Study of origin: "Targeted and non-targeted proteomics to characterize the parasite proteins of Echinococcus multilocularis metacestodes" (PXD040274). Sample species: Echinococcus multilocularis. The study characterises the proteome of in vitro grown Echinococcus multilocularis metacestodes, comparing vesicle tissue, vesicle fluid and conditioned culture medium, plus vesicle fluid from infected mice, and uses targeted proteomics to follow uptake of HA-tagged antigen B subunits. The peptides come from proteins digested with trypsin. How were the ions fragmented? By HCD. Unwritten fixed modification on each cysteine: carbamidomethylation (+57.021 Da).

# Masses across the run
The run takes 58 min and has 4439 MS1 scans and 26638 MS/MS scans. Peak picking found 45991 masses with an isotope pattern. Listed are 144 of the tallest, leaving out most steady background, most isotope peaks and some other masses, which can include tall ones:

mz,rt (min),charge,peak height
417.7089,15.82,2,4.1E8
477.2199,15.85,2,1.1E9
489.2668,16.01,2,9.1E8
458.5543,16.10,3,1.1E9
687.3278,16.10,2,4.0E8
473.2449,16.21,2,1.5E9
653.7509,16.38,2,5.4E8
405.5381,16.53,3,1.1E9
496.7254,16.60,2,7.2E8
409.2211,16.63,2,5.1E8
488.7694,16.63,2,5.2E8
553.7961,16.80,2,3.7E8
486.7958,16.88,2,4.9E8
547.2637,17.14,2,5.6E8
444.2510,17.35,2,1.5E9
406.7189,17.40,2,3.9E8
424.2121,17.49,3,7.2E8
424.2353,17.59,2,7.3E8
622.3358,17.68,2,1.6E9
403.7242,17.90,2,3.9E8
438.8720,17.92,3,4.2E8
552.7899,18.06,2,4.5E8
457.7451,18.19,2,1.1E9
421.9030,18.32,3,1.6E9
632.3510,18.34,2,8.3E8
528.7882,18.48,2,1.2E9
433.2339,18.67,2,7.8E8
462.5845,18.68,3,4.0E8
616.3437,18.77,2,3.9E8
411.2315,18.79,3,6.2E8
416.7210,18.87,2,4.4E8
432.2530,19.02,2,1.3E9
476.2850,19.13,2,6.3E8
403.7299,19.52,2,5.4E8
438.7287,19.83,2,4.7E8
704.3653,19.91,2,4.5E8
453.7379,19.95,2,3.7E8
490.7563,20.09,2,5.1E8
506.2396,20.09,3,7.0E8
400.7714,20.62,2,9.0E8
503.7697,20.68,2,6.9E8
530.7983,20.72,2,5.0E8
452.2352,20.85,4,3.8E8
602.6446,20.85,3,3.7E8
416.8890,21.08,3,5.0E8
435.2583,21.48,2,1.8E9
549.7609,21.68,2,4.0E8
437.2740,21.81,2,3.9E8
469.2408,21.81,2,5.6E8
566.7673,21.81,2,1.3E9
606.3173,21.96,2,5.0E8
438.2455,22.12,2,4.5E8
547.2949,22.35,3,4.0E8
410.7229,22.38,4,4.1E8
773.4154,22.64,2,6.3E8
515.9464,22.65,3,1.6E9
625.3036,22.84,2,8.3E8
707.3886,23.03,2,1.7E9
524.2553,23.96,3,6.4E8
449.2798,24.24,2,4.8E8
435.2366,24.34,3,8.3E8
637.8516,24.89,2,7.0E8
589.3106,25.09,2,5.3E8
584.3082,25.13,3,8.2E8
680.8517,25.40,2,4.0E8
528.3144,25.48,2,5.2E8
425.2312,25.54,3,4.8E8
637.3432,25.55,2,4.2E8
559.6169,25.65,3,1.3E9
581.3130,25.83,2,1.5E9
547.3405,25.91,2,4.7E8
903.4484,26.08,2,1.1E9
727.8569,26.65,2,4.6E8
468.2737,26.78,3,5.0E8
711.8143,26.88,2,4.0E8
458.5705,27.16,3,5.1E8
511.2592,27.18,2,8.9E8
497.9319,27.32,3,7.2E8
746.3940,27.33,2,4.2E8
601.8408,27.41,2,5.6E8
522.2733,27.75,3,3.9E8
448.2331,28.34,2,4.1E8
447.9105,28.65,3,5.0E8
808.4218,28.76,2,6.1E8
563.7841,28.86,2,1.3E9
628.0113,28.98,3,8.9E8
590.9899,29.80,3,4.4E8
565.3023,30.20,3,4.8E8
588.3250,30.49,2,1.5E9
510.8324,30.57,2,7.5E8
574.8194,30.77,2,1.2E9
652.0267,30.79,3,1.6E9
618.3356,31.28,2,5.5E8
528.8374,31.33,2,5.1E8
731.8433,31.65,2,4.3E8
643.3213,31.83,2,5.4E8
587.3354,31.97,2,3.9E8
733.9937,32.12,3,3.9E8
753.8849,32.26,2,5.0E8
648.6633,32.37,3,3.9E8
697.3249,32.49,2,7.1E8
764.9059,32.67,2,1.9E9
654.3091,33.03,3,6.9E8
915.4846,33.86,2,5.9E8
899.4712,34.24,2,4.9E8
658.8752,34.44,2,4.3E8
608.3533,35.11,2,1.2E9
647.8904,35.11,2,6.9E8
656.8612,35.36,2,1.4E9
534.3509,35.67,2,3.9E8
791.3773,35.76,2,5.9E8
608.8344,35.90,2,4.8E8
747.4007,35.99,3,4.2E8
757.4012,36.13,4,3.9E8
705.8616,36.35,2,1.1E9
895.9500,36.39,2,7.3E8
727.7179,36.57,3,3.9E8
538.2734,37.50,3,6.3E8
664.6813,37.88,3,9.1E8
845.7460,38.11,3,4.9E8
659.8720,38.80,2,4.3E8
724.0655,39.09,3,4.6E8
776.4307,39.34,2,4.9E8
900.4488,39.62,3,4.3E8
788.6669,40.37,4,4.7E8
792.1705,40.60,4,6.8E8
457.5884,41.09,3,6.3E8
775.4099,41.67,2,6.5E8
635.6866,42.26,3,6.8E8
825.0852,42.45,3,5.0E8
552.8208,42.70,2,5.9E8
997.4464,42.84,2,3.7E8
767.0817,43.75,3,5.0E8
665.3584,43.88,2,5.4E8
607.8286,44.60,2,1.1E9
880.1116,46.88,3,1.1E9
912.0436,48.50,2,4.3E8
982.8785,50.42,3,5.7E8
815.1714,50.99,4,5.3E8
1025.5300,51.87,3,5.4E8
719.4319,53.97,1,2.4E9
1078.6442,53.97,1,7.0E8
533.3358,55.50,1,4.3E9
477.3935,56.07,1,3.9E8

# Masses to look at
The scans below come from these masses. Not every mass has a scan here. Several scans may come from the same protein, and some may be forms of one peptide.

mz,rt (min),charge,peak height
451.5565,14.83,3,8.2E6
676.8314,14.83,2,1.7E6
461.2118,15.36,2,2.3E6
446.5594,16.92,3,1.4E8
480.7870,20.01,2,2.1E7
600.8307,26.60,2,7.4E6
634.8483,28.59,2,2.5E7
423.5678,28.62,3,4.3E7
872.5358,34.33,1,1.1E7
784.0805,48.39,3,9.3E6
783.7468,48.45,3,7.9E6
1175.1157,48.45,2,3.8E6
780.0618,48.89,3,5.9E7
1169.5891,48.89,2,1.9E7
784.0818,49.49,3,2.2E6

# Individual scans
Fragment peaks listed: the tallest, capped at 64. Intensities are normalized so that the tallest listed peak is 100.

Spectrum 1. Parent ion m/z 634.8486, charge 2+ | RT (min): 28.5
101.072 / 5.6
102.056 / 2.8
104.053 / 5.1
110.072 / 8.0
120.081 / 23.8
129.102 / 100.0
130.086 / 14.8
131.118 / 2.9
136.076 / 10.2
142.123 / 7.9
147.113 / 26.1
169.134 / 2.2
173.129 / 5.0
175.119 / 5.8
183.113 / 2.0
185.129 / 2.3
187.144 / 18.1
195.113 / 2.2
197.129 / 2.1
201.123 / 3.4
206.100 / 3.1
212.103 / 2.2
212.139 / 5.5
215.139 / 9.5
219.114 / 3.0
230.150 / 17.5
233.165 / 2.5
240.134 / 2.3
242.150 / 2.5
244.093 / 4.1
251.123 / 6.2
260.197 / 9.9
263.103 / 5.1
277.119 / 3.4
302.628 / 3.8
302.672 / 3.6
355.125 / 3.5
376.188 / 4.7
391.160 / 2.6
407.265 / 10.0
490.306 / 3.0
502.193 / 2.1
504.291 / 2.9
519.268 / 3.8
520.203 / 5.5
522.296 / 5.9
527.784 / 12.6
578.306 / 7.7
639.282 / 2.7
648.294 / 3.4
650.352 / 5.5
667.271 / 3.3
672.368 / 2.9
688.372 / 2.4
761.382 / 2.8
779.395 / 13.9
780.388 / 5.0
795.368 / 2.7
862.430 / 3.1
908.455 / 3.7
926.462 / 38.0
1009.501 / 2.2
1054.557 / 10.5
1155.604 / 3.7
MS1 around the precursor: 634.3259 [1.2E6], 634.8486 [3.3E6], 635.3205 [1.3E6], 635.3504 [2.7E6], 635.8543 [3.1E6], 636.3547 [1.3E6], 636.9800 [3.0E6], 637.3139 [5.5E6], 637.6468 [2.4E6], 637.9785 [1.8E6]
Suggested sequence: ITKFEQDFLK
Reliability: very strong
From: ATP synthase subunit alpha (EmuJ_000720500, A0A068Y4E4)
Fragment matches: 129.102 (y1-18); 926.462 (y7); 147.113 (y1); 120.081 (immonium F); 187.144 (a2); 230.150 (internal TK); 130.086 (y1-17); 779.395 (y6); 527.784 (y8^2+); 1054.557 (y8); 407.265 (y3); 260.197 (y2); 215.139 (b2); 578.306 (y9^2+); 522.296 (y4); 101.072 (immonium Q); 650.352 (y5); 520.203 (internal FEQD); 212.139 (internal TK-18); 263.103 (internal DF); 376.188 (internal DFL); 244.093 (internal QD); 519.268 (y8-17^2+); 1155.604 (y9); 908.455 (y7-18); 277.119 (internal FE); 862.430 (b7); 490.306 (b4); 102.056 (immonium E); 761.382 (y6-18); 391.160 (internal QDF); 1009.501 (b8); 197.129 (b2-18)

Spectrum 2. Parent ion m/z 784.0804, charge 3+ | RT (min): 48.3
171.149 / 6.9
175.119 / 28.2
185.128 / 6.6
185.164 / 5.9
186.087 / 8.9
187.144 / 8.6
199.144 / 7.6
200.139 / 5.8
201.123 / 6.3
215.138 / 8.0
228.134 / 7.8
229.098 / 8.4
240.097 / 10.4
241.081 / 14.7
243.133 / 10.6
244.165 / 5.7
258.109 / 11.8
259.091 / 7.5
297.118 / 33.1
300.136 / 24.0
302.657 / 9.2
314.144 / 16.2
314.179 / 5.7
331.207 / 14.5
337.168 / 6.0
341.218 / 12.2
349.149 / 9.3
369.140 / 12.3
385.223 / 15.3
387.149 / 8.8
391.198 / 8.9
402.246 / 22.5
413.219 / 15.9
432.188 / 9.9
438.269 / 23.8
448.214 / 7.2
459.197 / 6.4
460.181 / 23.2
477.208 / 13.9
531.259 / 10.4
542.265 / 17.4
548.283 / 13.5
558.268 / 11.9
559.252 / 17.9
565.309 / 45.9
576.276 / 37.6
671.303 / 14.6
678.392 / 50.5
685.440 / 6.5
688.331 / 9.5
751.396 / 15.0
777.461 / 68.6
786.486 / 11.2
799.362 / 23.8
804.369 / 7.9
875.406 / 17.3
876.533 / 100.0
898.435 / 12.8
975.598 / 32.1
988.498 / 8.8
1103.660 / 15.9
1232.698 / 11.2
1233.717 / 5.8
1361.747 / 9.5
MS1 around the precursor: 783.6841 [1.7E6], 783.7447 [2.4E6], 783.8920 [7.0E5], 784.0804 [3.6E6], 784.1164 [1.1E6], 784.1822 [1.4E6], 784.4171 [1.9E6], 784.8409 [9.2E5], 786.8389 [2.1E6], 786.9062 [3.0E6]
Suggested sequence: QGQYVPMAIEEQVVVIYAGVR at M+1
Reliability: very strong
From: ATP synthase subunit alpha (EmuJ_000720500, A0A068Y4E4)
Fragment matches: 876.533 (y8); 777.461 (y7); 678.392 (y6); 565.309 (y5); 576.276 (b5); 297.118 (b3-17); 975.598 (y9); 175.119 (y1); 300.136 (internal PMA); 460.181 (b4-17); 402.246 (y4); 559.252 (b5-17); 542.265 (internal PMAIE); 875.406 (b8); 314.144 (b3); 413.219 (internal PMAI); 1103.660 (y10); 385.223 (y4-17); 241.081 (internal EE-18); 671.303 (internal PMAIEE); 331.207 (y3); 477.208 (b4); 548.283 (y5-17); 369.140 (internal EEQ-18); 558.268 (b5-18); 258.109 (internal EQ); 1232.698 (y11); 243.133 (internal IE); 240.097 (internal EQ-18); 1361.747 (y12); 349.149 (internal GQY); 186.087 (b2); 391.198 (internal QYV); 988.498 (b9); 387.149 (internal EEQ); 215.138 (internal IE-28); 804.369 (b7); 228.134 (internal QV); 199.144 (internal VV); 259.091 (internal EE); 171.149 (internal VV-28); 185.128 (internal AI); 459.197 (b4-18); 200.139 (internal QV-28); 314.179 (y3-17)

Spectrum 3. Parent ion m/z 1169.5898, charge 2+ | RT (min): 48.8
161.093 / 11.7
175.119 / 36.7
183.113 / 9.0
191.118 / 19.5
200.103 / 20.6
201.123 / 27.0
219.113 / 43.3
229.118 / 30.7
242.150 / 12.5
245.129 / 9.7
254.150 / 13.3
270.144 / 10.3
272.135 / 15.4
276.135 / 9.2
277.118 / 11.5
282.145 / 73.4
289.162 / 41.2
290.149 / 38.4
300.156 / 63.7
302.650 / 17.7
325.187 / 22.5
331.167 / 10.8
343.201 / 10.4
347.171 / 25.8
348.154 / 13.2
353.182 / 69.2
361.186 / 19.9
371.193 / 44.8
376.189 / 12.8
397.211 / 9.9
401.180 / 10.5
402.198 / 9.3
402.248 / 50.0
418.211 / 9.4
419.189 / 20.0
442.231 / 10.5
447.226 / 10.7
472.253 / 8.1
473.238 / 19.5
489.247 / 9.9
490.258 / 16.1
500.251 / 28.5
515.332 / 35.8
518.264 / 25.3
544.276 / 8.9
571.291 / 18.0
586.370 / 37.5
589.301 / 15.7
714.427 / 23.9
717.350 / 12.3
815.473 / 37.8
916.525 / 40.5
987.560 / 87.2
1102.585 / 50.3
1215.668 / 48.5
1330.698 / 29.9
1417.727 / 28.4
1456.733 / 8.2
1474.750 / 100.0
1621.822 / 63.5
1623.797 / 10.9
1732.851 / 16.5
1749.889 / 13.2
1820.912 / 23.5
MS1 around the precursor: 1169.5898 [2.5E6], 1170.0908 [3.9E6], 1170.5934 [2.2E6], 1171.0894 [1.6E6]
Suggested sequence: EVAAFAQFGSDLDATTQALLNR
Reliability: very strong
From: ATP synthase subunit alpha (EmuJ_000720500, A0A068Y4E4)
Fragment matches: 1474.750 (y14); 987.560 (y9); 282.145 (b3-18); 353.182 (b4-18); 300.156 (b3); 1621.822 (y15); 1102.585 (y10); 402.248 (y3); 1215.668 (y11); 371.193 (b4); 219.113 (internal AF); 289.162 (y2); 916.525 (y8); 290.149 (internal AAF); 815.473 (y7); 586.370 (y5); 175.119 (y1); 515.332 (y4); 229.118 (b2); 1330.698 (y12); 500.251 (b5-18); 1417.727 (y13); 201.123 (a2); 347.171 (internal FAQ); 518.264 (b5); 714.427 (y6); 1820.912 (y17); 200.103 (internal AQ); 361.186 (internal AAFA); 191.118 (internal AF-28); 571.291 (b6-18); 1732.851 (y16-17); 589.301 (b6); 272.135 (y2-17); 1749.889 (y16); 242.150 (internal VAA); 717.350 (b7); 343.201 (a4); 418.211 (internal AFAQ); 402.198 (internal ATTQ); 276.135 (internal QF); 1456.733 (y14-18)

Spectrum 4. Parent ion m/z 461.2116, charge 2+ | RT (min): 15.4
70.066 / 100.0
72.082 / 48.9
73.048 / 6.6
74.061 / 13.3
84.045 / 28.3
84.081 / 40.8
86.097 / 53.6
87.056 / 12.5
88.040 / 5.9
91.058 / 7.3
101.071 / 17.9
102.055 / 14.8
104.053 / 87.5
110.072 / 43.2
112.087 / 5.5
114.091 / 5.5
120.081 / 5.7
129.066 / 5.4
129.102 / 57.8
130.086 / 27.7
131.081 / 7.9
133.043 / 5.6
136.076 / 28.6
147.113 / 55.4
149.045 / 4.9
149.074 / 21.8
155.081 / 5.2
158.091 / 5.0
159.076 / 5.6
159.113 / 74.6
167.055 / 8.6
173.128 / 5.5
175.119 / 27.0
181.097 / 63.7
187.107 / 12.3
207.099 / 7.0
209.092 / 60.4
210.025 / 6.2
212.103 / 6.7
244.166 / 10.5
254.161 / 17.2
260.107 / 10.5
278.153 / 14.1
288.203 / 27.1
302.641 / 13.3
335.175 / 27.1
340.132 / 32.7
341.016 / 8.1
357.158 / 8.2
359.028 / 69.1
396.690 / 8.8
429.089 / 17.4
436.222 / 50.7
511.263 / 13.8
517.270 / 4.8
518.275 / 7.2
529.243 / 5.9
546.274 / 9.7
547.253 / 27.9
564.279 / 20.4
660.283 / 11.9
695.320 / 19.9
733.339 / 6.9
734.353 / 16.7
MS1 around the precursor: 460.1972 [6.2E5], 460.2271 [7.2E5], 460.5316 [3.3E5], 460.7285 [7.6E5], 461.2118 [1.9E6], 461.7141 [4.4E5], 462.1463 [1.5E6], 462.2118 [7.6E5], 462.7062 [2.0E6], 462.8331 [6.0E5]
Suggested sequence: EPMQTGMK
Reliability: very strong
From: ATP synthase subunit alpha (EmuJ_000720500, A0A068Y4E4)
Fragment matches: 70.066 (immonium P); 104.053 (immonium M); 209.092 (b2-18); 129.102 (y1-18); 147.113 (y1); 436.222 (y4); 84.081 (immonium K-17); 340.132 (b3-18); 84.045 (immonium E-18); 547.253 (y5-17); 130.086 (y1-17); 335.175 (y3); 564.279 (y5); 695.320 (y6); 101.071 (immonium Q); 102.055 (a1); 278.153 (y2); 74.061 (immonium T); 546.274 (y5-18); 396.690 (y7^2+); 357.158 (internal PMQ)

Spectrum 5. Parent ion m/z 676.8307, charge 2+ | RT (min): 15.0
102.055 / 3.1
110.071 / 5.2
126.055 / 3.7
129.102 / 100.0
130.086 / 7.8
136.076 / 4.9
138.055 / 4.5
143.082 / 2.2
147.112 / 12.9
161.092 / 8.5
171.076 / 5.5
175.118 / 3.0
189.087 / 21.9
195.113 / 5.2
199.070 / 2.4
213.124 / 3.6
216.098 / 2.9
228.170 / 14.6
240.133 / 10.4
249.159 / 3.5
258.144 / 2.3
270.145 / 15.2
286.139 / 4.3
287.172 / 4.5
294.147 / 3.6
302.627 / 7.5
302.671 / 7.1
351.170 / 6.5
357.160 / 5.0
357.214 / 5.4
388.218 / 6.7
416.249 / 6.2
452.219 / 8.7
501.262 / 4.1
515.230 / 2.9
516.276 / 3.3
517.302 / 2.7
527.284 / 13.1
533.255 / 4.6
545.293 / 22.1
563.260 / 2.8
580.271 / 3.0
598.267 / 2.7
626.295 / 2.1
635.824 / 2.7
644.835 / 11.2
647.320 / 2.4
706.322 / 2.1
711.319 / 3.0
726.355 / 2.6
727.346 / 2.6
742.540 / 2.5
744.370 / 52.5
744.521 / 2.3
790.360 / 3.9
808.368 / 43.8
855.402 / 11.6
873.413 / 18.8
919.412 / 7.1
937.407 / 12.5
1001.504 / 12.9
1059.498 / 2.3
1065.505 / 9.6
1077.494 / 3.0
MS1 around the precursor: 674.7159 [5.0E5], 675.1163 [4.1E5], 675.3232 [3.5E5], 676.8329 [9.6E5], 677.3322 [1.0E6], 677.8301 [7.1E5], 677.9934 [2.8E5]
Suggested sequence: TSVKEPMQTGM(+15.99)K
Reliability: very strong
From: ATP synthase subunit alpha (EmuJ_000720500, A0A068Y4E4)
Fragment matches: 129.102 (y1-18); 744.370 (y7-64); 808.368 (y7); 545.293 (b5); 189.087 (b2); 873.413 (y8-64); 270.145 (b3-18); 527.284 (b5-18); 147.112 (y1); 1001.504 (y9-64); 937.407 (y8); 644.835 (parent-64^2+); 1065.505 (y9); 452.219 (y4); 161.092 (a2); 130.086 (y1-17); 919.412 (y8-18); 388.218 (y4-64); 351.170 (y3); 416.249 (b4); 171.076 (b2-18); 357.214 (internal VKE); 357.160 (internal PMQ); 533.255 (y9^2+); 287.172 (y3-64); 790.360 (y7-18); 294.147 (y2); 516.276 (y5-64); 102.055 (immonium E); 711.319 (y6); 580.271 (y5); 515.230 (internal PMQTG); 647.320 (y6-64); 1059.498 (b10)

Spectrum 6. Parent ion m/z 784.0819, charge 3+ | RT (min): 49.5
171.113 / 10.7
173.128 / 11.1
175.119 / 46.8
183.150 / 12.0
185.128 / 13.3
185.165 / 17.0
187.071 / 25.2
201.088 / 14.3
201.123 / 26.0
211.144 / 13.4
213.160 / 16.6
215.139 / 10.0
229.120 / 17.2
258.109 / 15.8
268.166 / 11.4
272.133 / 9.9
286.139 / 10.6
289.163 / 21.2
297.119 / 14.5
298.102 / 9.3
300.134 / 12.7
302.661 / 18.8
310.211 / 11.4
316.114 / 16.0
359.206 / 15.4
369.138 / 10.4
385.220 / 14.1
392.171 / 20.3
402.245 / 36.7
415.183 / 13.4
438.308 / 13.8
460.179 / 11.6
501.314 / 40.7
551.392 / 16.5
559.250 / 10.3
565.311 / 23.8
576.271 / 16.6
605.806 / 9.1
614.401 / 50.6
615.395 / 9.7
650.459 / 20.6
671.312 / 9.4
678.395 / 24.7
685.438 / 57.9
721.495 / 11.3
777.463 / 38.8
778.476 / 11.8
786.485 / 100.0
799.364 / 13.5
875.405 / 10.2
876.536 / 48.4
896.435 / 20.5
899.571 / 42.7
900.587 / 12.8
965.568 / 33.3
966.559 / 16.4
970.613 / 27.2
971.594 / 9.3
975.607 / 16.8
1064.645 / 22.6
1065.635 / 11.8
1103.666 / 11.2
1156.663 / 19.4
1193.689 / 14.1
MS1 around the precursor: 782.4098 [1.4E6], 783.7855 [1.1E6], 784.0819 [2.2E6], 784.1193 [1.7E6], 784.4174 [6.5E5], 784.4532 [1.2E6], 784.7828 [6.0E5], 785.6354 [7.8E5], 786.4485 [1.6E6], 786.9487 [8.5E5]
Suggested sequence: QGQYVPMAIEEQVVVIYAGVR at M+1
Reliability: very strong
From: ATP synthase subunit alpha (EmuJ_000720500, A0A068Y4E4)
Fragment matches: 876.536 (y8); 175.119 (y1); 777.463 (y7); 402.245 (y4); 678.395 (y6); 565.311 (y5); 975.607 (y9); 576.271 (b5); 297.119 (b3-17); 385.220 (y4-17); 460.179 (b4-17); 1103.666 (y10); 559.250 (b5-17); 875.405 (b8); 671.312 (internal PMAIEE)

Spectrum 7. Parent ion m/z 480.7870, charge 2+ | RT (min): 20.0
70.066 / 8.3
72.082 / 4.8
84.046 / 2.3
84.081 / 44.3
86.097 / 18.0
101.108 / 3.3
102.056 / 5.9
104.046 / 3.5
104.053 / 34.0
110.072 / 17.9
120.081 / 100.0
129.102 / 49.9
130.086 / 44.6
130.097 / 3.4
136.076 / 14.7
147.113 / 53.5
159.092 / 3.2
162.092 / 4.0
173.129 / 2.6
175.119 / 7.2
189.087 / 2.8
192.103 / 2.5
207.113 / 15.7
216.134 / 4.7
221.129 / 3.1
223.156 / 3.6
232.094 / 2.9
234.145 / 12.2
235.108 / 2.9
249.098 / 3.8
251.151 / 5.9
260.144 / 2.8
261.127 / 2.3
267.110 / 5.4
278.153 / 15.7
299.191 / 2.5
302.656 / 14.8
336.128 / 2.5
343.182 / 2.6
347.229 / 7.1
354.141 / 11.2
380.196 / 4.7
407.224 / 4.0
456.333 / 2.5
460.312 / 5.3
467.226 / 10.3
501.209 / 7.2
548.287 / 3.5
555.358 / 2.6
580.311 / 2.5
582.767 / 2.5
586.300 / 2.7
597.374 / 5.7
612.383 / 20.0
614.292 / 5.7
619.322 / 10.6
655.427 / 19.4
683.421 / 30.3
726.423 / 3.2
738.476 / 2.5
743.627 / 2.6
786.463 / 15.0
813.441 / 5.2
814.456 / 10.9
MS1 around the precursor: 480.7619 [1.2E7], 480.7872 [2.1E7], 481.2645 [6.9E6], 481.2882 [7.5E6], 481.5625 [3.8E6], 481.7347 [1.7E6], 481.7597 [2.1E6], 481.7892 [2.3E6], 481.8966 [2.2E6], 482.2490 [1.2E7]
Suggested sequence: RLTIAGAMK
Reliability: weak
From: ATP synthase subunit alpha (EmuJ_000720500, A0A068Y4E4), if the peptide is right
Fragment matches: 147.113 (y1); 129.102 (y1-18); 130.086 (y1-17); 84.081 (immonium K-17); 104.053 (immonium M); 683.421 (b7); 612.383 (b6); 655.427 (a7); 86.097 (immonium L/I); 278.153 (y2); 786.463 (a8); 814.456 (b8); 101.108 (immonium K); 260.144 (y2-18); 555.358 (b5); 261.127 (y2-17)
Likely interfering peptide: FSEHILSK [z=2] - 234.145 (y2); 235.108 (b2); 347.229 (y3); 460.312 (y4); 501.209 (b4); 597.374 (y5); 614.292 (b5); 813.441 (y7)

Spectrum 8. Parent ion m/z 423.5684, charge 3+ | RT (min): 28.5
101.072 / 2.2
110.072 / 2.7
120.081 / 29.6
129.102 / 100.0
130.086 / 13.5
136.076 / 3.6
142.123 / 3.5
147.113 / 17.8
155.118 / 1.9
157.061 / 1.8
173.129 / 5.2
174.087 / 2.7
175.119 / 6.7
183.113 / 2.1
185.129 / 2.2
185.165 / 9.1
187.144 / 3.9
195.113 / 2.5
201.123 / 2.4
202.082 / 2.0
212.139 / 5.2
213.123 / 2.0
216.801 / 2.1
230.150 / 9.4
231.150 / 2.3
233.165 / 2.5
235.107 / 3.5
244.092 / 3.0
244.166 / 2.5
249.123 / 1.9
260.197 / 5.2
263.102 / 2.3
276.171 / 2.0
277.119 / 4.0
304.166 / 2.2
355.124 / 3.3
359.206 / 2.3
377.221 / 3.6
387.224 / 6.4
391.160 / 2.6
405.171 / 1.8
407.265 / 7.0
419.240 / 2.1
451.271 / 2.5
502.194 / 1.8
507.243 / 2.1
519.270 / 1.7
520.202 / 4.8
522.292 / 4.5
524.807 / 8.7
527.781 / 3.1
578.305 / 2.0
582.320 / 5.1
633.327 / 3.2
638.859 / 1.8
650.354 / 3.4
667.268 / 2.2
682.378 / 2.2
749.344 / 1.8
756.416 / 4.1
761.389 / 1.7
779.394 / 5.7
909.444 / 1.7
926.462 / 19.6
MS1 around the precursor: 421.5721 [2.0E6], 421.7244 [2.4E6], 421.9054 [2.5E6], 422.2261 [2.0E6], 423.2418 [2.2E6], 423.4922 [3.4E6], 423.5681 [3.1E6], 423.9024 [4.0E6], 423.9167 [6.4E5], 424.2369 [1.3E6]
Same neutral mass as scan 1, at another charge and at about the same time. The peaks in common include scan 1's y2, y3, y4, y5, y6, y7, y8^2+ and y9^2+.
Suggested sequence: ITKFEQDFLK
Reliability: very strong
From: ATP synthase subunit alpha (EmuJ_000720500, A0A068Y4E4)
Fragment matches: 129.102 (y1-18); 120.081 (immonium F); 926.462 (y7); 147.113 (y1); 130.086 (y1-17); 407.265 (y3); 779.394 (y6); 260.197 (y2); 520.202 (internal FEQD); 522.292 (y4); 187.144 (a2); 377.221 (internal TKF); 650.354 (y5); 633.327 (y5-17); 527.781 (y8^2+); 391.160 (internal QDF); 359.206 (internal TKF-18); 101.072 (immonium Q); 578.305 (y9^2+); 909.444 (y7-17); 761.389 (y6-18); 519.270 (y8-17^2+)

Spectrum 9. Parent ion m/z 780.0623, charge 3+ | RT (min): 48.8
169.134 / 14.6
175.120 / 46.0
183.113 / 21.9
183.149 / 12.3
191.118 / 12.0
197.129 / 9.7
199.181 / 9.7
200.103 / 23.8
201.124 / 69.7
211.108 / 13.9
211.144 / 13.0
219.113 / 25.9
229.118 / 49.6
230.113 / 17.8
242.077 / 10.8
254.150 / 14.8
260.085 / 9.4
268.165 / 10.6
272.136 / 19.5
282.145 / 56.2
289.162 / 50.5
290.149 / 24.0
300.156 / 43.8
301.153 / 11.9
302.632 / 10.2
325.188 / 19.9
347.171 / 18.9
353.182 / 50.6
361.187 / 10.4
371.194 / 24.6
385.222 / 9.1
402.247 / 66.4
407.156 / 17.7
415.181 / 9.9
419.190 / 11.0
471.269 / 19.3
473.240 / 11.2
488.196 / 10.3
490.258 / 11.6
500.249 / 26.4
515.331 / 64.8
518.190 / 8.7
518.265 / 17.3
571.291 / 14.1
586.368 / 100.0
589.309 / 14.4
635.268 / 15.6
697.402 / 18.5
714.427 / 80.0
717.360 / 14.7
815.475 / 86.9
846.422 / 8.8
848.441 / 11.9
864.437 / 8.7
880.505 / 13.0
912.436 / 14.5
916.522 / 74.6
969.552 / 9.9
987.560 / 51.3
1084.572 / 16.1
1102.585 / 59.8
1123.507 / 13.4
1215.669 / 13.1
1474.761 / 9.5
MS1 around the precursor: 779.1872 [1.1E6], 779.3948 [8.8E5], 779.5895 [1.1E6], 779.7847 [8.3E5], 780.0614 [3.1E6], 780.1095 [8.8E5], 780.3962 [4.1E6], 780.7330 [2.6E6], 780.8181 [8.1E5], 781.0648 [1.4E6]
Same neutral mass as scan 3, at another charge and at about the same time. Recurring here: that scan's y5, y6, y7, y8, y9, y10, y11 and y14.
Suggested sequence: EVAAFAQFGSDLDATTQALLNR
Reliability: very strong
From: ATP synthase subunit alpha (EmuJ_000720500, A0A068Y4E4)
Fragment matches: 586.368 (y5); 815.475 (y7); 714.427 (y6); 916.522 (y8); 201.124 (a2); 402.247 (y3); 515.331 (y4); 1102.585 (y10); 282.145 (b3-18); 987.560 (y9); 353.182 (b4-18); 289.162 (y2); 229.118 (b2); 175.120 (y1); 300.156 (b3); 500.249 (b5-18); 219.113 (internal AF); 371.194 (b4); 290.149 (internal AAF); 200.103 (internal AQ); 272.136 (y2-17); 347.171 (internal FAQ); 697.402 (y6-17); 230.113 (internal TQ); 407.156 (internal FGSD); 518.265 (b5); 1084.572 (y10-18); 717.360 (b7); 571.291 (b6-18); 211.108 (b2-18); 1123.507 (b11); 1215.669 (y11); 191.118 (internal AF-28); 301.153 (internal TQA); 361.187 (internal AAFA); 415.181 (internal DLDA); 969.552 (y9-18); 1474.761 (y14); 385.222 (y3-17); 846.422 (b8-18)

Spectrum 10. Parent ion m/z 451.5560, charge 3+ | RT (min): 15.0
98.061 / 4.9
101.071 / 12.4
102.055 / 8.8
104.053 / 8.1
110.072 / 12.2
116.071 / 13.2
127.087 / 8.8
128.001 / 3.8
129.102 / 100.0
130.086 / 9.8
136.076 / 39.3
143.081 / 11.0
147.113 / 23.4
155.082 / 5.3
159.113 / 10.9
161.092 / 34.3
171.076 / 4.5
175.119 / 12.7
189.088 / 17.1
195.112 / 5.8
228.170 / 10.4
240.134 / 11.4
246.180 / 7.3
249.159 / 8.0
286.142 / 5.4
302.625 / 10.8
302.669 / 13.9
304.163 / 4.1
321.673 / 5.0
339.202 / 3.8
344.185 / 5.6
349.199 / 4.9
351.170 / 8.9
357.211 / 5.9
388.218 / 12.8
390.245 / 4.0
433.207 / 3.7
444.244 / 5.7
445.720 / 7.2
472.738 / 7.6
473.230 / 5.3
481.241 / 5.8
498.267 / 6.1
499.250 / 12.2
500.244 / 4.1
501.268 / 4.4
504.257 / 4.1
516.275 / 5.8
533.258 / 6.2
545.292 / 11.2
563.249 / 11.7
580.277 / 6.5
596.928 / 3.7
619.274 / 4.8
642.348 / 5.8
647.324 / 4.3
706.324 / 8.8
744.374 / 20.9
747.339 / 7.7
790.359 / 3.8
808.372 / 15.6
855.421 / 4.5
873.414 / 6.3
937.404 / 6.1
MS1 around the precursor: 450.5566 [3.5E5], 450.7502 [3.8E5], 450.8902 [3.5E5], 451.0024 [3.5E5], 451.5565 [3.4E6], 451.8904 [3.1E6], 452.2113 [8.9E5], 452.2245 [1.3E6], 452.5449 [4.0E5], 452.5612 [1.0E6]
The same neutral mass as scan 5, in a different charge state and at about the same time. Recurring here: that scan's b2, b5, y1, y3, y5, y7, y8 and y9^2+.
Suggested sequence: TSVKEPMQTGM(+15.99)K
Reliability: very strong
From: ATP synthase subunit alpha (EmuJ_000720500, A0A068Y4E4)
Fragment matches: 129.102 (y1-18); 161.092 (a2); 147.113 (y1); 744.374 (y7-64); 189.088 (b2); 808.372 (y7); 388.218 (y4-64); 101.071 (immonium Q); 563.249 (y5-17); 545.292 (b5); 130.086 (y1-17); 351.170 (y3); 102.055 (immonium E); 104.053 (immonium M); 580.277 (y5); 873.414 (y8-64); 533.258 (y9^2+); 937.404 (y8); 357.211 (internal VKE); 516.275 (y5-64); 642.348 (b6); 444.244 (internal SVKE); 321.673 (b6^2+); 171.076 (b2-18); 790.359 (y7-18); 339.202 (internal VKE-18)

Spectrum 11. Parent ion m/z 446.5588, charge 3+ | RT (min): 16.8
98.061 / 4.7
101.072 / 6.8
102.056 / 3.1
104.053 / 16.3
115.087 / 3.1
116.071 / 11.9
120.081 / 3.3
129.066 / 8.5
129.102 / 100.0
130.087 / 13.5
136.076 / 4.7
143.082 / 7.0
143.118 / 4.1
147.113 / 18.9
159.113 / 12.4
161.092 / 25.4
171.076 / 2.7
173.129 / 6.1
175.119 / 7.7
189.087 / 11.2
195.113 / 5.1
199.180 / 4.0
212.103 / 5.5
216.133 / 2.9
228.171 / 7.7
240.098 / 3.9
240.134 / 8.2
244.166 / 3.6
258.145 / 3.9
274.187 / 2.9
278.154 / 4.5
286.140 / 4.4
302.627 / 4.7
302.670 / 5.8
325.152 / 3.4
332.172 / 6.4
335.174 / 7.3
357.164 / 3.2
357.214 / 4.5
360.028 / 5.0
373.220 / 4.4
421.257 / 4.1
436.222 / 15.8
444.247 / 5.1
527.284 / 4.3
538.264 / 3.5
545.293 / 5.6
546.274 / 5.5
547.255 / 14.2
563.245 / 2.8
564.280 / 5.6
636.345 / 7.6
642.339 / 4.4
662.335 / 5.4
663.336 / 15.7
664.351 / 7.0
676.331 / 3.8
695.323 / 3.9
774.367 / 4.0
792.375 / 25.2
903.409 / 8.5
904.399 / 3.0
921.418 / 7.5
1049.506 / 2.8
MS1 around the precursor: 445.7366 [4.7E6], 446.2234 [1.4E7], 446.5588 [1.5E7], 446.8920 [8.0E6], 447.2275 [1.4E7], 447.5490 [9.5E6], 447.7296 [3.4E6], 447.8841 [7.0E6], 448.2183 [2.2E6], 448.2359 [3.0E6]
Suggested sequence: TSVKEPMQTGMK at M+1
Reliability: very strong
From: ATP synthase subunit alpha (EmuJ_000720500, A0A068Y4E4)
Fragment matches: 129.102 (y1-18); 161.092 (a2); 792.375 (y7); 147.113 (y1); 104.053 (immonium M); 436.222 (y4); 547.255 (y5-17); 130.087 (y1-17); 189.087 (b2); 903.409 (y8-18); 921.418 (y8); 335.174 (y3); 101.072 (immonium Q); 564.280 (y5); 545.293 (b5); 546.274 (y5-18); 444.247 (internal SVKE); 357.214 (internal VKE); 278.154 (y2); 527.284 (b5-18); 774.367 (y7-18); 695.323 (y6); 102.056 (immonium E); 904.399 (y8-17); 1049.506 (y9); 171.076 (b2-18)

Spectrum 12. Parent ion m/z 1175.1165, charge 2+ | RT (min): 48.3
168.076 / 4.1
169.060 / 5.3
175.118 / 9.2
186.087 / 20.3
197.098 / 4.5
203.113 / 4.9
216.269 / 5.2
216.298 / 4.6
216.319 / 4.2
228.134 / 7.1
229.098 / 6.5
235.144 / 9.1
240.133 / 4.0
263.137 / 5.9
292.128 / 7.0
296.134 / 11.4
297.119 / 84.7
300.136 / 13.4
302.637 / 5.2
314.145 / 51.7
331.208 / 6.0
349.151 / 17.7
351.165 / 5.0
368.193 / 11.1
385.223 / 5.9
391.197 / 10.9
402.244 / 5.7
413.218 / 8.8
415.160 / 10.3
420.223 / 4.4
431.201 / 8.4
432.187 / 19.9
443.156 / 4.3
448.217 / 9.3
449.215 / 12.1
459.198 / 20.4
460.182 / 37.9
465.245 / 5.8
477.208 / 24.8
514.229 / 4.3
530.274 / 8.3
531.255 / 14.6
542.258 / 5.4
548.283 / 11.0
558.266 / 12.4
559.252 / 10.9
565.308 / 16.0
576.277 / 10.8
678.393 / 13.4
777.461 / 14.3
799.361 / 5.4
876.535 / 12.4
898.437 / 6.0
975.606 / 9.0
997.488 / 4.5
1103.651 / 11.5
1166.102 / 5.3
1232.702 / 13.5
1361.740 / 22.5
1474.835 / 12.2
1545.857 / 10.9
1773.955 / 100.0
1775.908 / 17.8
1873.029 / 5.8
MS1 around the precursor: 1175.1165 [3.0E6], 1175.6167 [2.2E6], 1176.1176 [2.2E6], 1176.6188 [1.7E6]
Suggested sequence: QGQYVPMAIEEQVVVIYAGVR
Reliability: very strong
From: ATP synthase subunit alpha (EmuJ_000720500, A0A068Y4E4)
Fragment matches: 1773.955 (y16); 297.119 (b3-17); 314.145 (b3); 460.182 (b4-17); 477.208 (b4); 1361.740 (y12); 459.198 (b4-18); 186.087 (b2); 349.151 (internal GQY); 565.308 (y5); 777.461 (y7); 1232.702 (y11); 678.393 (y6); 300.136 (internal PMA); 876.535 (y8); 558.266 (b5-18); 1474.835 (y13); 449.215 (a4); 1103.651 (y10); 296.134 (b3-18); 548.283 (y5-17); 559.252 (b5-17); 1545.857 (y14); 391.197 (internal QYV); 576.277 (b5); 448.217 (internal GQYV); 175.118 (y1); 235.144 (internal YV-28); 975.606 (y9); 413.218 (internal PMAI); 228.134 (internal QV); 292.128 (internal QY); 229.098 (internal PM); 331.208 (y3); 263.137 (internal YV); 385.223 (y4-17); 1873.029 (y17); 402.244 (y4); 169.060 (b2-17); 1166.102 (parent-18^2+); 168.076 (b2-18)

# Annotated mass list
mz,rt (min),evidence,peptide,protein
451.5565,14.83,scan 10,TSVKEPMQTGM(+15.99)K,ATP synthase subunit alpha (A0A068Y4E4)
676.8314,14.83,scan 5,TSVKEPMQTGM(+15.99)K,ATP synthase subunit alpha (A0A068Y4E4)
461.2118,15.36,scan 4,EPMQTGMK,ATP synthase subunit alpha (A0A068Y4E4)
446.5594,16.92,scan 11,TSVKEPMQTGMK at M+1,ATP synthase subunit alpha (A0A068Y4E4)
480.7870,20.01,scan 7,RLTIAGAMK (uncertain),"ATP synthase subunit alpha (A0A068Y4E4), if the peptide is right"
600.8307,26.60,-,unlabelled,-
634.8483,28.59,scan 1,ITKFEQDFLK,ATP synthase subunit alpha (A0A068Y4E4)
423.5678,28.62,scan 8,ITKFEQDFLK,ATP synthase subunit alpha (A0A068Y4E4)
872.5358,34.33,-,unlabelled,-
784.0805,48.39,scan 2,QGQYVPMAIEEQVVVIYAGVR at M+1,ATP synthase subunit alpha (A0A068Y4E4)
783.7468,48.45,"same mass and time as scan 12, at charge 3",QGQYVPMAIEEQVVVIYAGVR,ATP synthase subunit alpha (A0A068Y4E4)
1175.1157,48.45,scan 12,QGQYVPMAIEEQVVVIYAGVR,ATP synthase subunit alpha (A0A068Y4E4)
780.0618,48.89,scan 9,EVAAFAQFGSDLDATTQALLNR,ATP synthase subunit alpha (A0A068Y4E4)
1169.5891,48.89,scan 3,EVAAFAQFGSDLDATTQALLNR,ATP synthase subunit alpha (A0A068Y4E4)
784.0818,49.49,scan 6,QGQYVPMAIEEQVVVIYAGVR at M+1,ATP synthase subunit alpha (A0A068Y4E4)

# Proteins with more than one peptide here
- Scans 1, 2, 3, 4, 5, 6, 8, 9, 10, 11 and 12: 5 peptides of ATP synthase subunit alpha (EmuJ_000720500, A0A068Y4E4). These scans cover residues 176-187, 435-456, 466-486 and 497-506 of its 546 residues. Scan 7 may belong here too.